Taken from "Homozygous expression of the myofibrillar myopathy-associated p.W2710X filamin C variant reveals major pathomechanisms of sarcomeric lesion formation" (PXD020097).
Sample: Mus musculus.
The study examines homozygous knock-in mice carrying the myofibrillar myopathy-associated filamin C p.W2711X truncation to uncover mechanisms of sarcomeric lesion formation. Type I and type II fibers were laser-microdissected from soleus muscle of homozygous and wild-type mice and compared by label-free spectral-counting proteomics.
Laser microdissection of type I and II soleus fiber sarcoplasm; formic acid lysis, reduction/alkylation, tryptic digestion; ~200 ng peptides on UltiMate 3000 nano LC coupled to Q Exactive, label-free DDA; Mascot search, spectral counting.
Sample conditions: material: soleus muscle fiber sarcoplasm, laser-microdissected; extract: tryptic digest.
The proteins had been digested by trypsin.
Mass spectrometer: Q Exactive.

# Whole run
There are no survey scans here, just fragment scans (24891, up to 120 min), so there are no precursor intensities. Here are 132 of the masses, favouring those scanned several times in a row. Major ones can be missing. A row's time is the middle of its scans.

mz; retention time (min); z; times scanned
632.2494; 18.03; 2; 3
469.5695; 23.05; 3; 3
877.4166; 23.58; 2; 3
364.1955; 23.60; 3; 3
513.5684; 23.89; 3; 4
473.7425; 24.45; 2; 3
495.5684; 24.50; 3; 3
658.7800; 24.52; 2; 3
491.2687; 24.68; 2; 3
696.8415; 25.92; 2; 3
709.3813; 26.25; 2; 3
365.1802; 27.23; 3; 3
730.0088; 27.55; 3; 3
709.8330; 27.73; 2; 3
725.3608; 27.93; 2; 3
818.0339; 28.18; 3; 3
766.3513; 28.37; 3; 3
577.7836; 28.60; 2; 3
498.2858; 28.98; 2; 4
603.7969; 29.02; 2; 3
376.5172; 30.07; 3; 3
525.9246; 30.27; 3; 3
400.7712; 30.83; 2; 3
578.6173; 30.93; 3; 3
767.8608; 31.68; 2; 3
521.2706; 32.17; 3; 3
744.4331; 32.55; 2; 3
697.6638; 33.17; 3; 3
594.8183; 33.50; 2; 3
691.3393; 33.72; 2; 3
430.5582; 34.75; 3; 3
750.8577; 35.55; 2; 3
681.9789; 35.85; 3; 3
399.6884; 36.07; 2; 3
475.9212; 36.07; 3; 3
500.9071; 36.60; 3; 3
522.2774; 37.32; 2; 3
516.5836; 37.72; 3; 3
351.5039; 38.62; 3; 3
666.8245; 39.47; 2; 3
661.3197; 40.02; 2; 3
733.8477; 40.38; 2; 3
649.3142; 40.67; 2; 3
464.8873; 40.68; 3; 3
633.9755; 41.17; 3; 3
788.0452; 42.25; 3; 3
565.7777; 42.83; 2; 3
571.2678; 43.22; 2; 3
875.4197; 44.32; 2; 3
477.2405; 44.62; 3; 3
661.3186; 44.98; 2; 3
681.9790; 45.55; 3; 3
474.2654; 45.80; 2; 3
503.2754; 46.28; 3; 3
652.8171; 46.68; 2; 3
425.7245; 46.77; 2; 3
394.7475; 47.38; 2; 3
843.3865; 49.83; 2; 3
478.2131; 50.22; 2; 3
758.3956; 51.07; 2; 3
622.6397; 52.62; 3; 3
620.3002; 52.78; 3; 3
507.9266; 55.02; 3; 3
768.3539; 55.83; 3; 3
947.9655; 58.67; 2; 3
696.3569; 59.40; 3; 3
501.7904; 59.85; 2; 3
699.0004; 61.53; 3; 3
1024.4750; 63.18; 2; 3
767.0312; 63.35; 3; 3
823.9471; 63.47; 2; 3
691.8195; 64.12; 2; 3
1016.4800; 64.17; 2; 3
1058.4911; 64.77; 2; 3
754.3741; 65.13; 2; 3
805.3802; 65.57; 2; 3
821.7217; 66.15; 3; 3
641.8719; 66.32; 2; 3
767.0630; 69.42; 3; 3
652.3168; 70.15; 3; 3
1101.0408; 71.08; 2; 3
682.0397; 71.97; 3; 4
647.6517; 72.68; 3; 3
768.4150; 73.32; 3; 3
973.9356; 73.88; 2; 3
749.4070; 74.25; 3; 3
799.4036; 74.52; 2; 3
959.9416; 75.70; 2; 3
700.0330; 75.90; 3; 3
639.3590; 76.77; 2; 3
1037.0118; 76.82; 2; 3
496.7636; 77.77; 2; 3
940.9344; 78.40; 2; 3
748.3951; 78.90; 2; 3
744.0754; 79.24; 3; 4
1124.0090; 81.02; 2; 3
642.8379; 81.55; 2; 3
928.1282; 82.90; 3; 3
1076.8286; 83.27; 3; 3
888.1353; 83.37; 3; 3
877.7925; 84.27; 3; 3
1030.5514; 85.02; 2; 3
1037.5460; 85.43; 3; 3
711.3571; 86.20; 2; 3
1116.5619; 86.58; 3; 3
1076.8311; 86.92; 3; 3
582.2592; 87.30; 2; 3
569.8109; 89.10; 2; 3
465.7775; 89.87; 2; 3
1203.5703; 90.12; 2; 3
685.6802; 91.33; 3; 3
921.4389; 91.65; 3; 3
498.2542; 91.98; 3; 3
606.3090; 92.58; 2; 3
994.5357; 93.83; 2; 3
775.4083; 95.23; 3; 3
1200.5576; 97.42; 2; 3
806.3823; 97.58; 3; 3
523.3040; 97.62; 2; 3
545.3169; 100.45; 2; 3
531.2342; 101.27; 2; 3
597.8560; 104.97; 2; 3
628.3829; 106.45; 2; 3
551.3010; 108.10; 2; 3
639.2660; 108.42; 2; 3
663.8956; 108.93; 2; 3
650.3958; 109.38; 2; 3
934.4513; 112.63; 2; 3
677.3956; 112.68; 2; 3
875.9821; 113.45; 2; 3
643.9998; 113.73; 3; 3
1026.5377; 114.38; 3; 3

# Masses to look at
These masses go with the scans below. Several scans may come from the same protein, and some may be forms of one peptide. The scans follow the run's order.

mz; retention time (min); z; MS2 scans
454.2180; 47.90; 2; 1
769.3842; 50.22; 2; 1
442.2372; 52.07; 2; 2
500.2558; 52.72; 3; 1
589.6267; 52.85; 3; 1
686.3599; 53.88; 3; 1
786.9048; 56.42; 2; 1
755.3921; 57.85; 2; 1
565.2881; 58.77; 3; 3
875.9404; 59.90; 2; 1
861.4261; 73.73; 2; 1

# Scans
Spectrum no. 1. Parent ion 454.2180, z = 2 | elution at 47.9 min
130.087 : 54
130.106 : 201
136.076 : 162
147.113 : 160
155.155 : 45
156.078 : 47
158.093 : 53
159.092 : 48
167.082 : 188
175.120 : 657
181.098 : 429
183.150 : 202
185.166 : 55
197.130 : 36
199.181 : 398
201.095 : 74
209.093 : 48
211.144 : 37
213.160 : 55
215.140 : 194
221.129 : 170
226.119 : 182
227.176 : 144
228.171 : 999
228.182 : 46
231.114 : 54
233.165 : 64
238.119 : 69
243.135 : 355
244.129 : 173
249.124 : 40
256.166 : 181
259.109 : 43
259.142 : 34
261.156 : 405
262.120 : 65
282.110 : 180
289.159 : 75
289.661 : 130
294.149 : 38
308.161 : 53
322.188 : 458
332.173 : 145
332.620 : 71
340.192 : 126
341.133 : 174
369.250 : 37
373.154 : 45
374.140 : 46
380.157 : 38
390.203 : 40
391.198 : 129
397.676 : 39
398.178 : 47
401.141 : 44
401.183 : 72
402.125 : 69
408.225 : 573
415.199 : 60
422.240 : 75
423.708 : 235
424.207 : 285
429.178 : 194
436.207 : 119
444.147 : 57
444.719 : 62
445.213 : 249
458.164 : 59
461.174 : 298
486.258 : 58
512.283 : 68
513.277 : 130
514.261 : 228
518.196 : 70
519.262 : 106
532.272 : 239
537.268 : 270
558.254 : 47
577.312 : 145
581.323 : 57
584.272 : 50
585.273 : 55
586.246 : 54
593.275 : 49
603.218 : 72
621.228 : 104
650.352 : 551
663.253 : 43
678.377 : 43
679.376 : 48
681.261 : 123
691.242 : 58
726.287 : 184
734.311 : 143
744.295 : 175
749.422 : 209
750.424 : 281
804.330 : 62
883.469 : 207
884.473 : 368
Peptide call: ILYGDFR plus an aluminium ion in place of three protons (+23.958 Da), site not determined - 90%
What each peak is: immonium Y = 136.076 | y1-NH3 = 158.093 | y1 = 175.120 | a2 = 199.181 | b2 = 227.176 | y2 = 322.188 | y5-NH3++ = 332.620 | y5++ = 341.133 | y6++ = 397.676 | y3-NH3 = 444.147 | parent-H2O++ = 445.213 | y3 = 461.174 | y4 = 518.196 | a5 = 558.254 | b5 = 586.246 | y5-H2O = 663.253 | y5 = 681.261

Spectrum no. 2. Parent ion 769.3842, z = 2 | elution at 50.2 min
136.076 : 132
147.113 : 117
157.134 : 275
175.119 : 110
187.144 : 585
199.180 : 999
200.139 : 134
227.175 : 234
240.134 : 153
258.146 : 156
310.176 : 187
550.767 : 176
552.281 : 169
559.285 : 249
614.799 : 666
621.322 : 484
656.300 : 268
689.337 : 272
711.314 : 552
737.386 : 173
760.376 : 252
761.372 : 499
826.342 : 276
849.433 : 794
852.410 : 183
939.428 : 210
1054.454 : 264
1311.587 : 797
Peptide call: LLGSLDIDHNQYK with a sodium ion in place of a proton (+21.982 Da) (unlocalised) - 90%
What each peak is: immonium Y = 136.076 | y1 = 147.113 | a2 = 199.180 | b2 = 227.175 | int(LGS-H2O) = 240.134 | int(LGS) = 258.146 | y2 = 310.176 | b10++ = 550.767 | y4 = 552.281 | b11++ = 614.799 | y11++ = 656.300 | y5 = 689.337 | parent-H2O++ = 760.376 | y6 = 826.342 | b8 = 849.433 | y7 = 939.428 | y8 = 1054.454 | y11 = 1311.587

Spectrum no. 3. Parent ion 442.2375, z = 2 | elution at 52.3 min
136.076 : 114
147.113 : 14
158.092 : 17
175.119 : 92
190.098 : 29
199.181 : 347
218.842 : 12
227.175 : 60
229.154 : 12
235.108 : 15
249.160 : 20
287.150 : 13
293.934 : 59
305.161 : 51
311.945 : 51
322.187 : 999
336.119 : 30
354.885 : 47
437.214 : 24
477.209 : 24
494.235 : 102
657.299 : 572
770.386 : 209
Compared with scan 1, the neutral mass is about 23.96 Da lighter. Shared peaks include scan 1's b2, y1 and y2. Moved by the same mass: that scan's y3 to 437.214, y4 to 494.235, y5 to 657.299.
Peptide call: ILYGDFR - 99%
What each peak is: immonium Y = 136.076 | y1-NH3 = 158.092 | y1 = 175.119 | a2 = 199.181 | b2 = 227.175 | y2-NH3 = 305.161 | y2 = 322.187 | int(YGD) = 336.119 | y3 = 437.214 | y4-NH3 = 477.209 | y4 = 494.235 | y5 = 657.299 | y6 = 770.386

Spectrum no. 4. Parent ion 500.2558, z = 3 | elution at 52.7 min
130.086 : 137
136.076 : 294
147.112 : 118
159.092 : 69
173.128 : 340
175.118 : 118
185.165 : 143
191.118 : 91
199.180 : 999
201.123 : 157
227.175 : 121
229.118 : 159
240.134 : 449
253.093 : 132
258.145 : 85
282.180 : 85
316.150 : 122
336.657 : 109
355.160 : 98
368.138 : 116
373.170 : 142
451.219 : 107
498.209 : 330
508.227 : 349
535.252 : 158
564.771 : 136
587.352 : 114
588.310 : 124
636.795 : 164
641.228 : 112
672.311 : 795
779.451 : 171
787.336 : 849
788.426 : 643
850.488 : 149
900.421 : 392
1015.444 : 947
Relative to scan 2, this peptide measures about 39.01 Da lighter. The peaks in common include that scan's b2 and y1. Shifted by that mass, divided by the ion's charge: that scan's y6 to 787.336, y7 to 900.421, y8 to 1015.444, y11++ to 636.795.
Peptide call: LLGSLDIDHN[Ammonia-loss]QYK - 50% or LLGSLDIDHNQ[Ammonia-loss]YK - 20%
What each peak is (first sequence): y1-NH3 = 130.086 | immonium Y = 136.076 | y1 = 147.112 | int(SL-CO) = 173.128 | a2 = 199.180 | int(SL) = 201.123 | b2 = 227.175 | int(LD) = 229.118 | int(LGS-H2O) = 240.134 | int(DH) = 253.093 | int(LGS) = 258.145 | int(SLD) = 316.150 | y5++ = 336.657 | int(GSLD) = 373.170 | y8++ = 508.227 | y4 = 535.252 | y9++ = 564.771 | y11++ = 636.795 | y5 = 672.311 | y6 = 787.336 | y7 = 900.421 | y8 = 1015.444

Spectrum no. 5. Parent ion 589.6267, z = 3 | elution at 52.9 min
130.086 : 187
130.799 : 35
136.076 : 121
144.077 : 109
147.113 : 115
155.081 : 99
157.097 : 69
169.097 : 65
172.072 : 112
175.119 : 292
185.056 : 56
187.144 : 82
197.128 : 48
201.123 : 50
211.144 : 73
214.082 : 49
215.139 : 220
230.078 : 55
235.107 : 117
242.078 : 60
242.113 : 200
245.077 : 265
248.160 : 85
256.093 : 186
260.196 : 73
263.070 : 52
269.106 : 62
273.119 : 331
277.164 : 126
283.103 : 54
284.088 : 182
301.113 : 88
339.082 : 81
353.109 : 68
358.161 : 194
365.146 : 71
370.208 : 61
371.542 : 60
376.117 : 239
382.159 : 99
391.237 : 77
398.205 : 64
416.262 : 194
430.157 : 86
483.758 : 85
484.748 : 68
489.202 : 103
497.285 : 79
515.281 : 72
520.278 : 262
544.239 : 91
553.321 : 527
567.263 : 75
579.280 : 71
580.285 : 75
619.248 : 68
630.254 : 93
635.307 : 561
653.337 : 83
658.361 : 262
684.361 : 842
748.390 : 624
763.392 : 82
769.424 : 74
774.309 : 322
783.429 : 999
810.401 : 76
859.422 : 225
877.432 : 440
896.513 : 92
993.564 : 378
Peptide call: [Carbamidomethyl]-SPGVM[Oxidation]DNPLVMHQLR - 60%
What each peak is: y1 = 175.119 | b2 = 242.113 | y4++ = 277.164 | a4 = 370.208 | b4 = 398.205 | y3 = 416.262 | y8++ = 497.285 | y4 = 553.321 | int(PGVM[Oxidation]DN) = 630.254 | y5 = 684.361 | b7 = 774.309 | y6 = 783.429 | y7 = 896.513 | y8 = 993.564

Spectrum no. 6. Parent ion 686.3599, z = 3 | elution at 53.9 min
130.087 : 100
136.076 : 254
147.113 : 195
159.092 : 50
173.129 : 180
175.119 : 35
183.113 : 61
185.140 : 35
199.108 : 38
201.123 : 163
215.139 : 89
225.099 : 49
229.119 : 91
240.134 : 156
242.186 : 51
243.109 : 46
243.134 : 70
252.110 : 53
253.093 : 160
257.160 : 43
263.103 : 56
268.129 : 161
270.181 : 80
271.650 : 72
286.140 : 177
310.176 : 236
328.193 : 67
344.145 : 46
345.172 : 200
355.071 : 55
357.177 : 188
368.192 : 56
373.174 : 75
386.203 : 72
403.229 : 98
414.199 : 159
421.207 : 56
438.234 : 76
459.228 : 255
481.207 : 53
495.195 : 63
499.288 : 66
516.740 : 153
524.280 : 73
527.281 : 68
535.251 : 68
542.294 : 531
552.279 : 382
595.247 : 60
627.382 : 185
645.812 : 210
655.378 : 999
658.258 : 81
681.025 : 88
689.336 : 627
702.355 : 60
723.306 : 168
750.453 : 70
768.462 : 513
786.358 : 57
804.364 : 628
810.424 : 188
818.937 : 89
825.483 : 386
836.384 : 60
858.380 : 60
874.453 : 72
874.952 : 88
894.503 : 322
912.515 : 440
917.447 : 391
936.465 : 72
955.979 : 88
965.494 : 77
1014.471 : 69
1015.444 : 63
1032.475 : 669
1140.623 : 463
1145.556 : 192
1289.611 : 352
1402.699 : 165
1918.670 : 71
Compared with scan 2, the neutral mass is about 519.30 Da heavier. Shared peaks include scan 2's y1, y2, y4 and y5. Moved by the same mass, divided by the ion's charge: that scan's b10++ to 810.424 (b15++ here), b11++ to 874.453 (b16++ here).
Peptide call: KGAEK[Formyl]LLGSLDIDHNQYK - 90%
What each peak is: y1-NH3 = 130.087 | immonium Y = 136.076 | y1 = 147.113 | int(SL-CO) = 173.129 | int(SL-H2O) = 183.113 | int(SL) = 201.123 | int(DH-CO) = 225.099 | int(LD) = 229.119 | b3-NH3 = 240.134 | int(K[Formyl]L-CO) = 242.186 | int(NQ) = 243.109 | int(HN) = 252.110 | int(DH) = 253.093 | b3 = 257.160 | y4-NH3++ = 268.129 | int(K[Formyl]L) = 270.181 | b5++ = 271.650 | int(EK[Formyl]) = 286.140 | y2 = 310.176 | b6++ = 328.193 | int(DID) = 344.145 | y5++ = 345.172 | int(AEK[Formyl]) = 357.177 | b4-H2O = 368.192 | int(GSLD) = 373.174 | b4 = 386.203 | int(GAEK[Formyl]) = 414.199 | y3-NH3 = 421.207 | y3 = 438.234 | y7++ = 459.228 | int(DIDH) = 481.207 | int(DHNQ) = 495.195 | y8++ = 516.740 | b5-H2O = 524.280 | y4-NH3 = 535.251 | b5 = 542.294 | y4 = 552.279 | a6 = 627.382 | b6 = 655.378 | y5 = 689.336 | b7-H2O = 750.453 | b7 = 768.462 | y6-H2O = 786.358 | y6 = 804.364 | b15++ = 810.424 | b8 = 825.483 | b16++ = 874.453 | b16++ 13C = 874.952 | b9-H2O = 894.503 | b9 = 912.515 | y7 = 917.447 | b17++ = 955.979 | y8-H2O = 1014.471 | y8-NH3 = 1015.444 | y8 = 1032.475 | b11 = 1140.623 | y9 = 1145.556 | y11 = 1289.611 | y12 = 1402.699

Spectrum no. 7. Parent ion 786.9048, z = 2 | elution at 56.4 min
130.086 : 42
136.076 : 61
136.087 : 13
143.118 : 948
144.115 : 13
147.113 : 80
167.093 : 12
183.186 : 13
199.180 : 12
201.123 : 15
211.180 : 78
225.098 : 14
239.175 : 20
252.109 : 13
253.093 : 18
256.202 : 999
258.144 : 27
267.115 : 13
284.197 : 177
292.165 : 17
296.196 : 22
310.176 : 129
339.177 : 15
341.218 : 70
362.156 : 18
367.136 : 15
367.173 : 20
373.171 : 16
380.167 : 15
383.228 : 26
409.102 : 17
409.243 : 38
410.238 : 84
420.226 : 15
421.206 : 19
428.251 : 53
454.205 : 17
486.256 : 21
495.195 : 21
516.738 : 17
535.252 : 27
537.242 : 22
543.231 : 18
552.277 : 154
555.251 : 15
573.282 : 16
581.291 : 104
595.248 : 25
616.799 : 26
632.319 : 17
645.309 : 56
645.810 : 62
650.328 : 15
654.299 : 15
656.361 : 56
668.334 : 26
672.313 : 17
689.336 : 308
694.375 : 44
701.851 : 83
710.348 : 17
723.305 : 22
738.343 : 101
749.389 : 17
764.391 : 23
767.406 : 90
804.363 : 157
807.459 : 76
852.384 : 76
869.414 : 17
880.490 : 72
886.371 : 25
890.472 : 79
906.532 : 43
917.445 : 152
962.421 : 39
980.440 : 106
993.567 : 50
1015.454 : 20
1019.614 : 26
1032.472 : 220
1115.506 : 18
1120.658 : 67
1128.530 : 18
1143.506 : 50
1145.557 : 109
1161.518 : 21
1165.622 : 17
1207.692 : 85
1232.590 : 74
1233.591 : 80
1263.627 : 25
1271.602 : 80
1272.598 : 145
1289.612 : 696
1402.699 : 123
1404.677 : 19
Relative to scan 2, the neutral mass is about 35.04 Da heavier. The peaks in common include that scan's y1, y2, y4 and y5. Shifted by that mass, divided by the ion's charge: scan 2's b11++ to 632.319.
Peptide call: [Carbamidomethyl]-LLGSLDIDHNQYK - 80%
What each peak is: y1-NH3 = 130.086 | immonium Y = 136.076 | a1 = 143.118 | y1 = 147.113 | int(SL) = 201.123 | int(DH-CO) = 225.098 | int(HN) = 252.109 | int(DH) = 253.093 | a2 = 256.202 | int(LGS) = 258.144 | b2 = 284.197 | y2-H2O = 292.165 | y2 = 310.176 | b3 = 341.218 | int(DHN) = 367.136 | int(GSLD) = 373.171 | int(HNQ) = 380.167 | b4-H2O = 410.238 | y3-H2O = 420.226 | y3-NH3 = 421.206 | b4 = 428.251 | int(DHNQ) = 495.195 | y8++ = 516.738 | y4-NH3 = 535.252 | int(HNQY) = 543.231 | y4 = 552.277 | y9++ = 573.282 | y10++ = 616.799 | b11++ = 632.319 | y11++ = 645.309 | y11++ 13C = 645.810 | b6 = 656.361 | y5-NH3 = 672.313 | y5 = 689.336 | y12++ = 701.851 | y6 = 804.363 | y7 = 917.445 | y8-NH3 = 1015.454 | y8 = 1032.472 | y9-NH3 = 1128.530 | y9 = 1145.557 | y10 = 1232.590 | y10 13C = 1233.591 | b11 = 1263.627 | y11-H2O = 1271.602 | y11 = 1289.612 | y12 = 1402.699

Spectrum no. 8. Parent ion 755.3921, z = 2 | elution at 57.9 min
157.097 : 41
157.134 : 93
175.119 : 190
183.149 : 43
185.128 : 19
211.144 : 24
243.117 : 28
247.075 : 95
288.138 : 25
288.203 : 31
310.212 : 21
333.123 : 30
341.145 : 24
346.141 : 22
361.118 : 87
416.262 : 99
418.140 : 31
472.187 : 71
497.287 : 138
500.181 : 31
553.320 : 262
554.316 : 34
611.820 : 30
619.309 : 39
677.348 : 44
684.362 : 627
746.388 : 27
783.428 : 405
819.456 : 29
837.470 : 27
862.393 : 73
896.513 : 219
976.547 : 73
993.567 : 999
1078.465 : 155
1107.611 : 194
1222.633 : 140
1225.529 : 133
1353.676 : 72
Peptide call: GVMDNPLVMHQLR - 90%
What each peak is: b2 = 157.097 | y1 = 175.119 | int(PL-CO) = 183.149 | int(PL) = 211.144 | int(MD) = 247.075 | b3 = 288.138 | y2 = 288.203 | int(PLV) = 310.212 | int(VMD) = 346.141 | int(MDN) = 361.118 | y3 = 416.262 | y8++ = 497.287 | b5-NH3 = 500.181 | y4 = 553.320 | y10++ = 611.820 | y11++ = 677.348 | y5 = 684.362 | parent-H2O++ = 746.388 | y6 = 783.428 | y7 = 896.513 | y8-NH3 = 976.547 | y8 = 993.567 | y9 = 1107.611 | y10 = 1222.633 | y11 = 1353.676

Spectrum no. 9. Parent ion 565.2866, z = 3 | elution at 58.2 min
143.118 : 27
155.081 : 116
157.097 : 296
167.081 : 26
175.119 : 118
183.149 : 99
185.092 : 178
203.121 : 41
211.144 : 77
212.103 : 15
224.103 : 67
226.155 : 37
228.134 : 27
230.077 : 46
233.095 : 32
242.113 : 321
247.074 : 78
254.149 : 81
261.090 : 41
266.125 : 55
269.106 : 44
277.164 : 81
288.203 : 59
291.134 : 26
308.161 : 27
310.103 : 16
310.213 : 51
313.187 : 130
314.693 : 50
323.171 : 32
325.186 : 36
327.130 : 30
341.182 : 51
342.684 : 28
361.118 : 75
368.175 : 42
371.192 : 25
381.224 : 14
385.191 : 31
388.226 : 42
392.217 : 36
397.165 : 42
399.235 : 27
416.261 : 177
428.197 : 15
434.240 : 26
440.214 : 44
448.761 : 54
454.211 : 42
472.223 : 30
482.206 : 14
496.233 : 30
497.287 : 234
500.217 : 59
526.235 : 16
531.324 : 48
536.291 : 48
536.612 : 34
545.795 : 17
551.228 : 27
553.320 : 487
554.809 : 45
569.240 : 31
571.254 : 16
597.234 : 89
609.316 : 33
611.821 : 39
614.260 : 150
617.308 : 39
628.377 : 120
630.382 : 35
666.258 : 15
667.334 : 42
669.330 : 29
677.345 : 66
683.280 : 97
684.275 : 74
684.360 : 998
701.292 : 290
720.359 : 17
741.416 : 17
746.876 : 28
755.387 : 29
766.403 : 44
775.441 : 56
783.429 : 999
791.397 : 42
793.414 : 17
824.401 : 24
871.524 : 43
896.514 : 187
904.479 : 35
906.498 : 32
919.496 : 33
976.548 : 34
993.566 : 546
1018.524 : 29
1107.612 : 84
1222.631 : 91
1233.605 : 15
Relative to scan 8, the neutral mass is about 184.07 Da heavier. The peaks in common include scan 8's y6, y7, y8, y8++, y9, y10, y10++ and y11++.
Peptide call: SPGVMDNPLVMHQLR - 99%
What each peak is: int(PG) = 155.081 | a2 = 157.097 | b2-H2O = 167.081 | y1 = 175.119 | int(PL-CO) = 183.149 | b2 = 185.092 | int(PL) = 211.144 | int(NP) = 212.103 | b3-H2O = 224.103 | int(DN) = 230.077 | b3 = 242.113 | int(MD) = 247.074 | int(PGV) = 254.149 | int(HQ) = 266.125 | int(MH) = 269.106 | y4++ = 277.164 | y2 = 288.203 | int(PLV) = 310.213 | a4 = 313.187 | b4-H2O = 323.171 | int(NPL) = 325.186 | int(DNP) = 327.130 | b4 = 341.182 | y5++ = 342.684 | int(MDN) = 361.118 | int(VMH) = 368.175 | int(PGVM) = 385.191 | y6++ = 392.217 | int(MHQ) = 397.165 | y3-NH3 = 399.235 | y3 = 416.261 | int(DNPL) = 440.214 | y7++ = 448.761 | b5-H2O = 454.211 | b5 = 472.223 | int(VMHQ) = 496.233 | y8++ = 497.287 | int(PGVMD) = 500.217 | y4-NH3 = 536.291 | y9-NH3++ = 545.795 | y4 = 553.320 | b6-H2O = 569.240 | y10++ = 611.821 | int(PGVMDN) = 614.260 | y5-NH3 = 667.334 | y11++ = 677.345 | b7-H2O = 683.280 | y5 = 684.360 | b7 = 701.292 | y13-NH3++ = 746.876 | y13++ = 755.387 | y6-NH3 = 766.403 | y6 = 783.429 | y7 = 896.514 | y8-NH3 = 976.548 | y8 = 993.566 | y9 = 1107.612 | y10 = 1222.631

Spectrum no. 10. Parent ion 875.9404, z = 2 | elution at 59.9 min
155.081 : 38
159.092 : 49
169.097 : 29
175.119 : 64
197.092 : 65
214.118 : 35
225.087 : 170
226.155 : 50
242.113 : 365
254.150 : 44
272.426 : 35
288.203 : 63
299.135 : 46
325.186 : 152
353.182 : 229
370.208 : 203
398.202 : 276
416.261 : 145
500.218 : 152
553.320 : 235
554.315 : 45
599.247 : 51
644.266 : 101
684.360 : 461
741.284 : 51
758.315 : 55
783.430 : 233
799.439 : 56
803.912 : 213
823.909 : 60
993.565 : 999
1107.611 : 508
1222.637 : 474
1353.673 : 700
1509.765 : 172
Relative to scan 9, this peptide measures about 57.03 Da heavier. Shared peaks include scan 9's y2, y3, y4, y5, y6, y8, y9 and y10. Moved by the same mass: scan 9's b2 to 242.113, b3 to 299.135, b4 to 398.202, b7 to 758.315.
Peptide call: [Carbamidomethyl]-SPGVMDNPLVMHQLR - 55%
What each peak is: int(PG) = 155.081 | y1 = 175.119 | a2 = 214.118 | b2 = 242.113 | int(PGV) = 254.150 | y2 = 288.203 | b3 = 299.135 | int(NPL) = 325.186 | a4 = 370.208 | b4 = 398.202 | y3 = 416.261 | int(PGVMD) = 500.218 | y4 = 553.320 | b6 = 644.266 | y5 = 684.360 | b7-NH3 = 741.284 | b7 = 758.315 | y6 = 783.430 | y14++ = 803.912 | y8 = 993.565 | y9 = 1107.611 | y10 = 1222.637 | y11 = 1353.673 | y13 = 1509.765

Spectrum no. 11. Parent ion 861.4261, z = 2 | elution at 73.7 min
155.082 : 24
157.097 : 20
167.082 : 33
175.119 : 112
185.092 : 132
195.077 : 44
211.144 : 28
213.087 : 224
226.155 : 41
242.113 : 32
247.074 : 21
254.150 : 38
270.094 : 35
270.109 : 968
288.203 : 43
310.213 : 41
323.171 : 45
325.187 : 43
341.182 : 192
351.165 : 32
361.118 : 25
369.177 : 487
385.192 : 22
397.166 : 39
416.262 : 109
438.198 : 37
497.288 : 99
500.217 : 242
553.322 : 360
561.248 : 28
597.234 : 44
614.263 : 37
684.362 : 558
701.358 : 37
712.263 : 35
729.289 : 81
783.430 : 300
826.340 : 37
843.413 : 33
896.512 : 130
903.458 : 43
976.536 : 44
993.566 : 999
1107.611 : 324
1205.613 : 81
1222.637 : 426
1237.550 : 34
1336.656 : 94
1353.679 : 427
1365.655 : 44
Relative to scan 9, the neutral mass is about 28.00 Da heavier. Shared peaks include scan 9's y4, y5, y6, y7, y8, y8++, y9 and y10. Moved by the same mass: scan 9's b2 to 213.087, b3 to 270.109, b4 to 369.177, b5 to 500.217, b7 to 729.289.
Peptide call: [Formyl]-SPGVMDNPLVMHQLR - 90%
What each peak is: int(PG) = 155.082 | int(GV) = 157.097 | y1 = 175.119 | a2 = 185.092 | b2-H2O = 195.077 | int(PL) = 211.144 | b2 = 213.087 | a3 = 242.113 | int(MD) = 247.074 | int(PGV) = 254.150 | b3 = 270.109 | y2 = 288.203 | int(PLV) = 310.213 | int(NPL) = 325.187 | a4 = 341.182 | b4-H2O = 351.165 | int(MDN) = 361.118 | b4 = 369.177 | int(PGVM) = 385.192 | int(MHQ) = 397.166 | y3 = 416.262 | y8++ = 497.288 | b5 = 500.217 | y4 = 553.322 | b6-H2O = 597.234 | int(PGVMDN) = 614.263 | y5 = 684.362 | b7-NH3 = 712.263 | b7 = 729.289 | y6 = 783.430 | b8 = 826.340 | y7 = 896.512 | y8-NH3 = 976.536 | y8 = 993.566 | y9 = 1107.611 | y10-NH3 = 1205.613 | y10 = 1222.637 | y11-NH3 = 1336.656 | y11 = 1353.679

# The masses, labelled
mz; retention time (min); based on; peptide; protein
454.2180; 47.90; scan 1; ILYGDFR with an aluminium ion in place of three protons (+23.958 Da); the site is not settled; Myh7 (or a close relative)
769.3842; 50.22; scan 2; LLGSLDIDHNQYK plus a sodium ion in place of a proton (+21.982 Da), site not determined; Myh7 (or a close relative)
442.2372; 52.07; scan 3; ILYGDFR; Myh7 (or a close relative)
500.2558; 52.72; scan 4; LLGSLDIDHN[Ammonia-loss]QYK (uncertain); Myh7 (or a close relative), if the peptide is right
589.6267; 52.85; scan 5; [Carbamidomethyl]-SPGVM[Oxidation]DNPLVMHQLR (uncertain); Myh7, if the peptide is right
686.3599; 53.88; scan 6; KGAEK[Formyl]LLGSLDIDHNQYK; Myh7 (or a close relative)
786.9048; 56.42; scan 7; [Carbamidomethyl]-LLGSLDIDHNQYK (uncertain); Myh7 (or a close relative), if the peptide is right
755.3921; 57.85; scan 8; GVMDNPLVMHQLR; Myh7 (or a close relative)
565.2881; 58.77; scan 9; SPGVMDNPLVMHQLR; Myh7
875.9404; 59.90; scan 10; [Carbamidomethyl]-SPGVMDNPLVMHQLR (uncertain); Myh7, if the peptide is right
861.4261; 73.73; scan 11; [Formyl]-SPGVMDNPLVMHQLR; Myh7

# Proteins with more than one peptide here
- Scans 1, 2, 3, 6, 8, 9 and 11: 5 peptides of Myosin-7 (Myh7, Q91Z83). These scans cover residues 680-694, 713-719 and 740-757 of its 1935 residues. 4 of the peptides could also come from a close relative. Scans 4, 5, 7 and 10 may belong here too.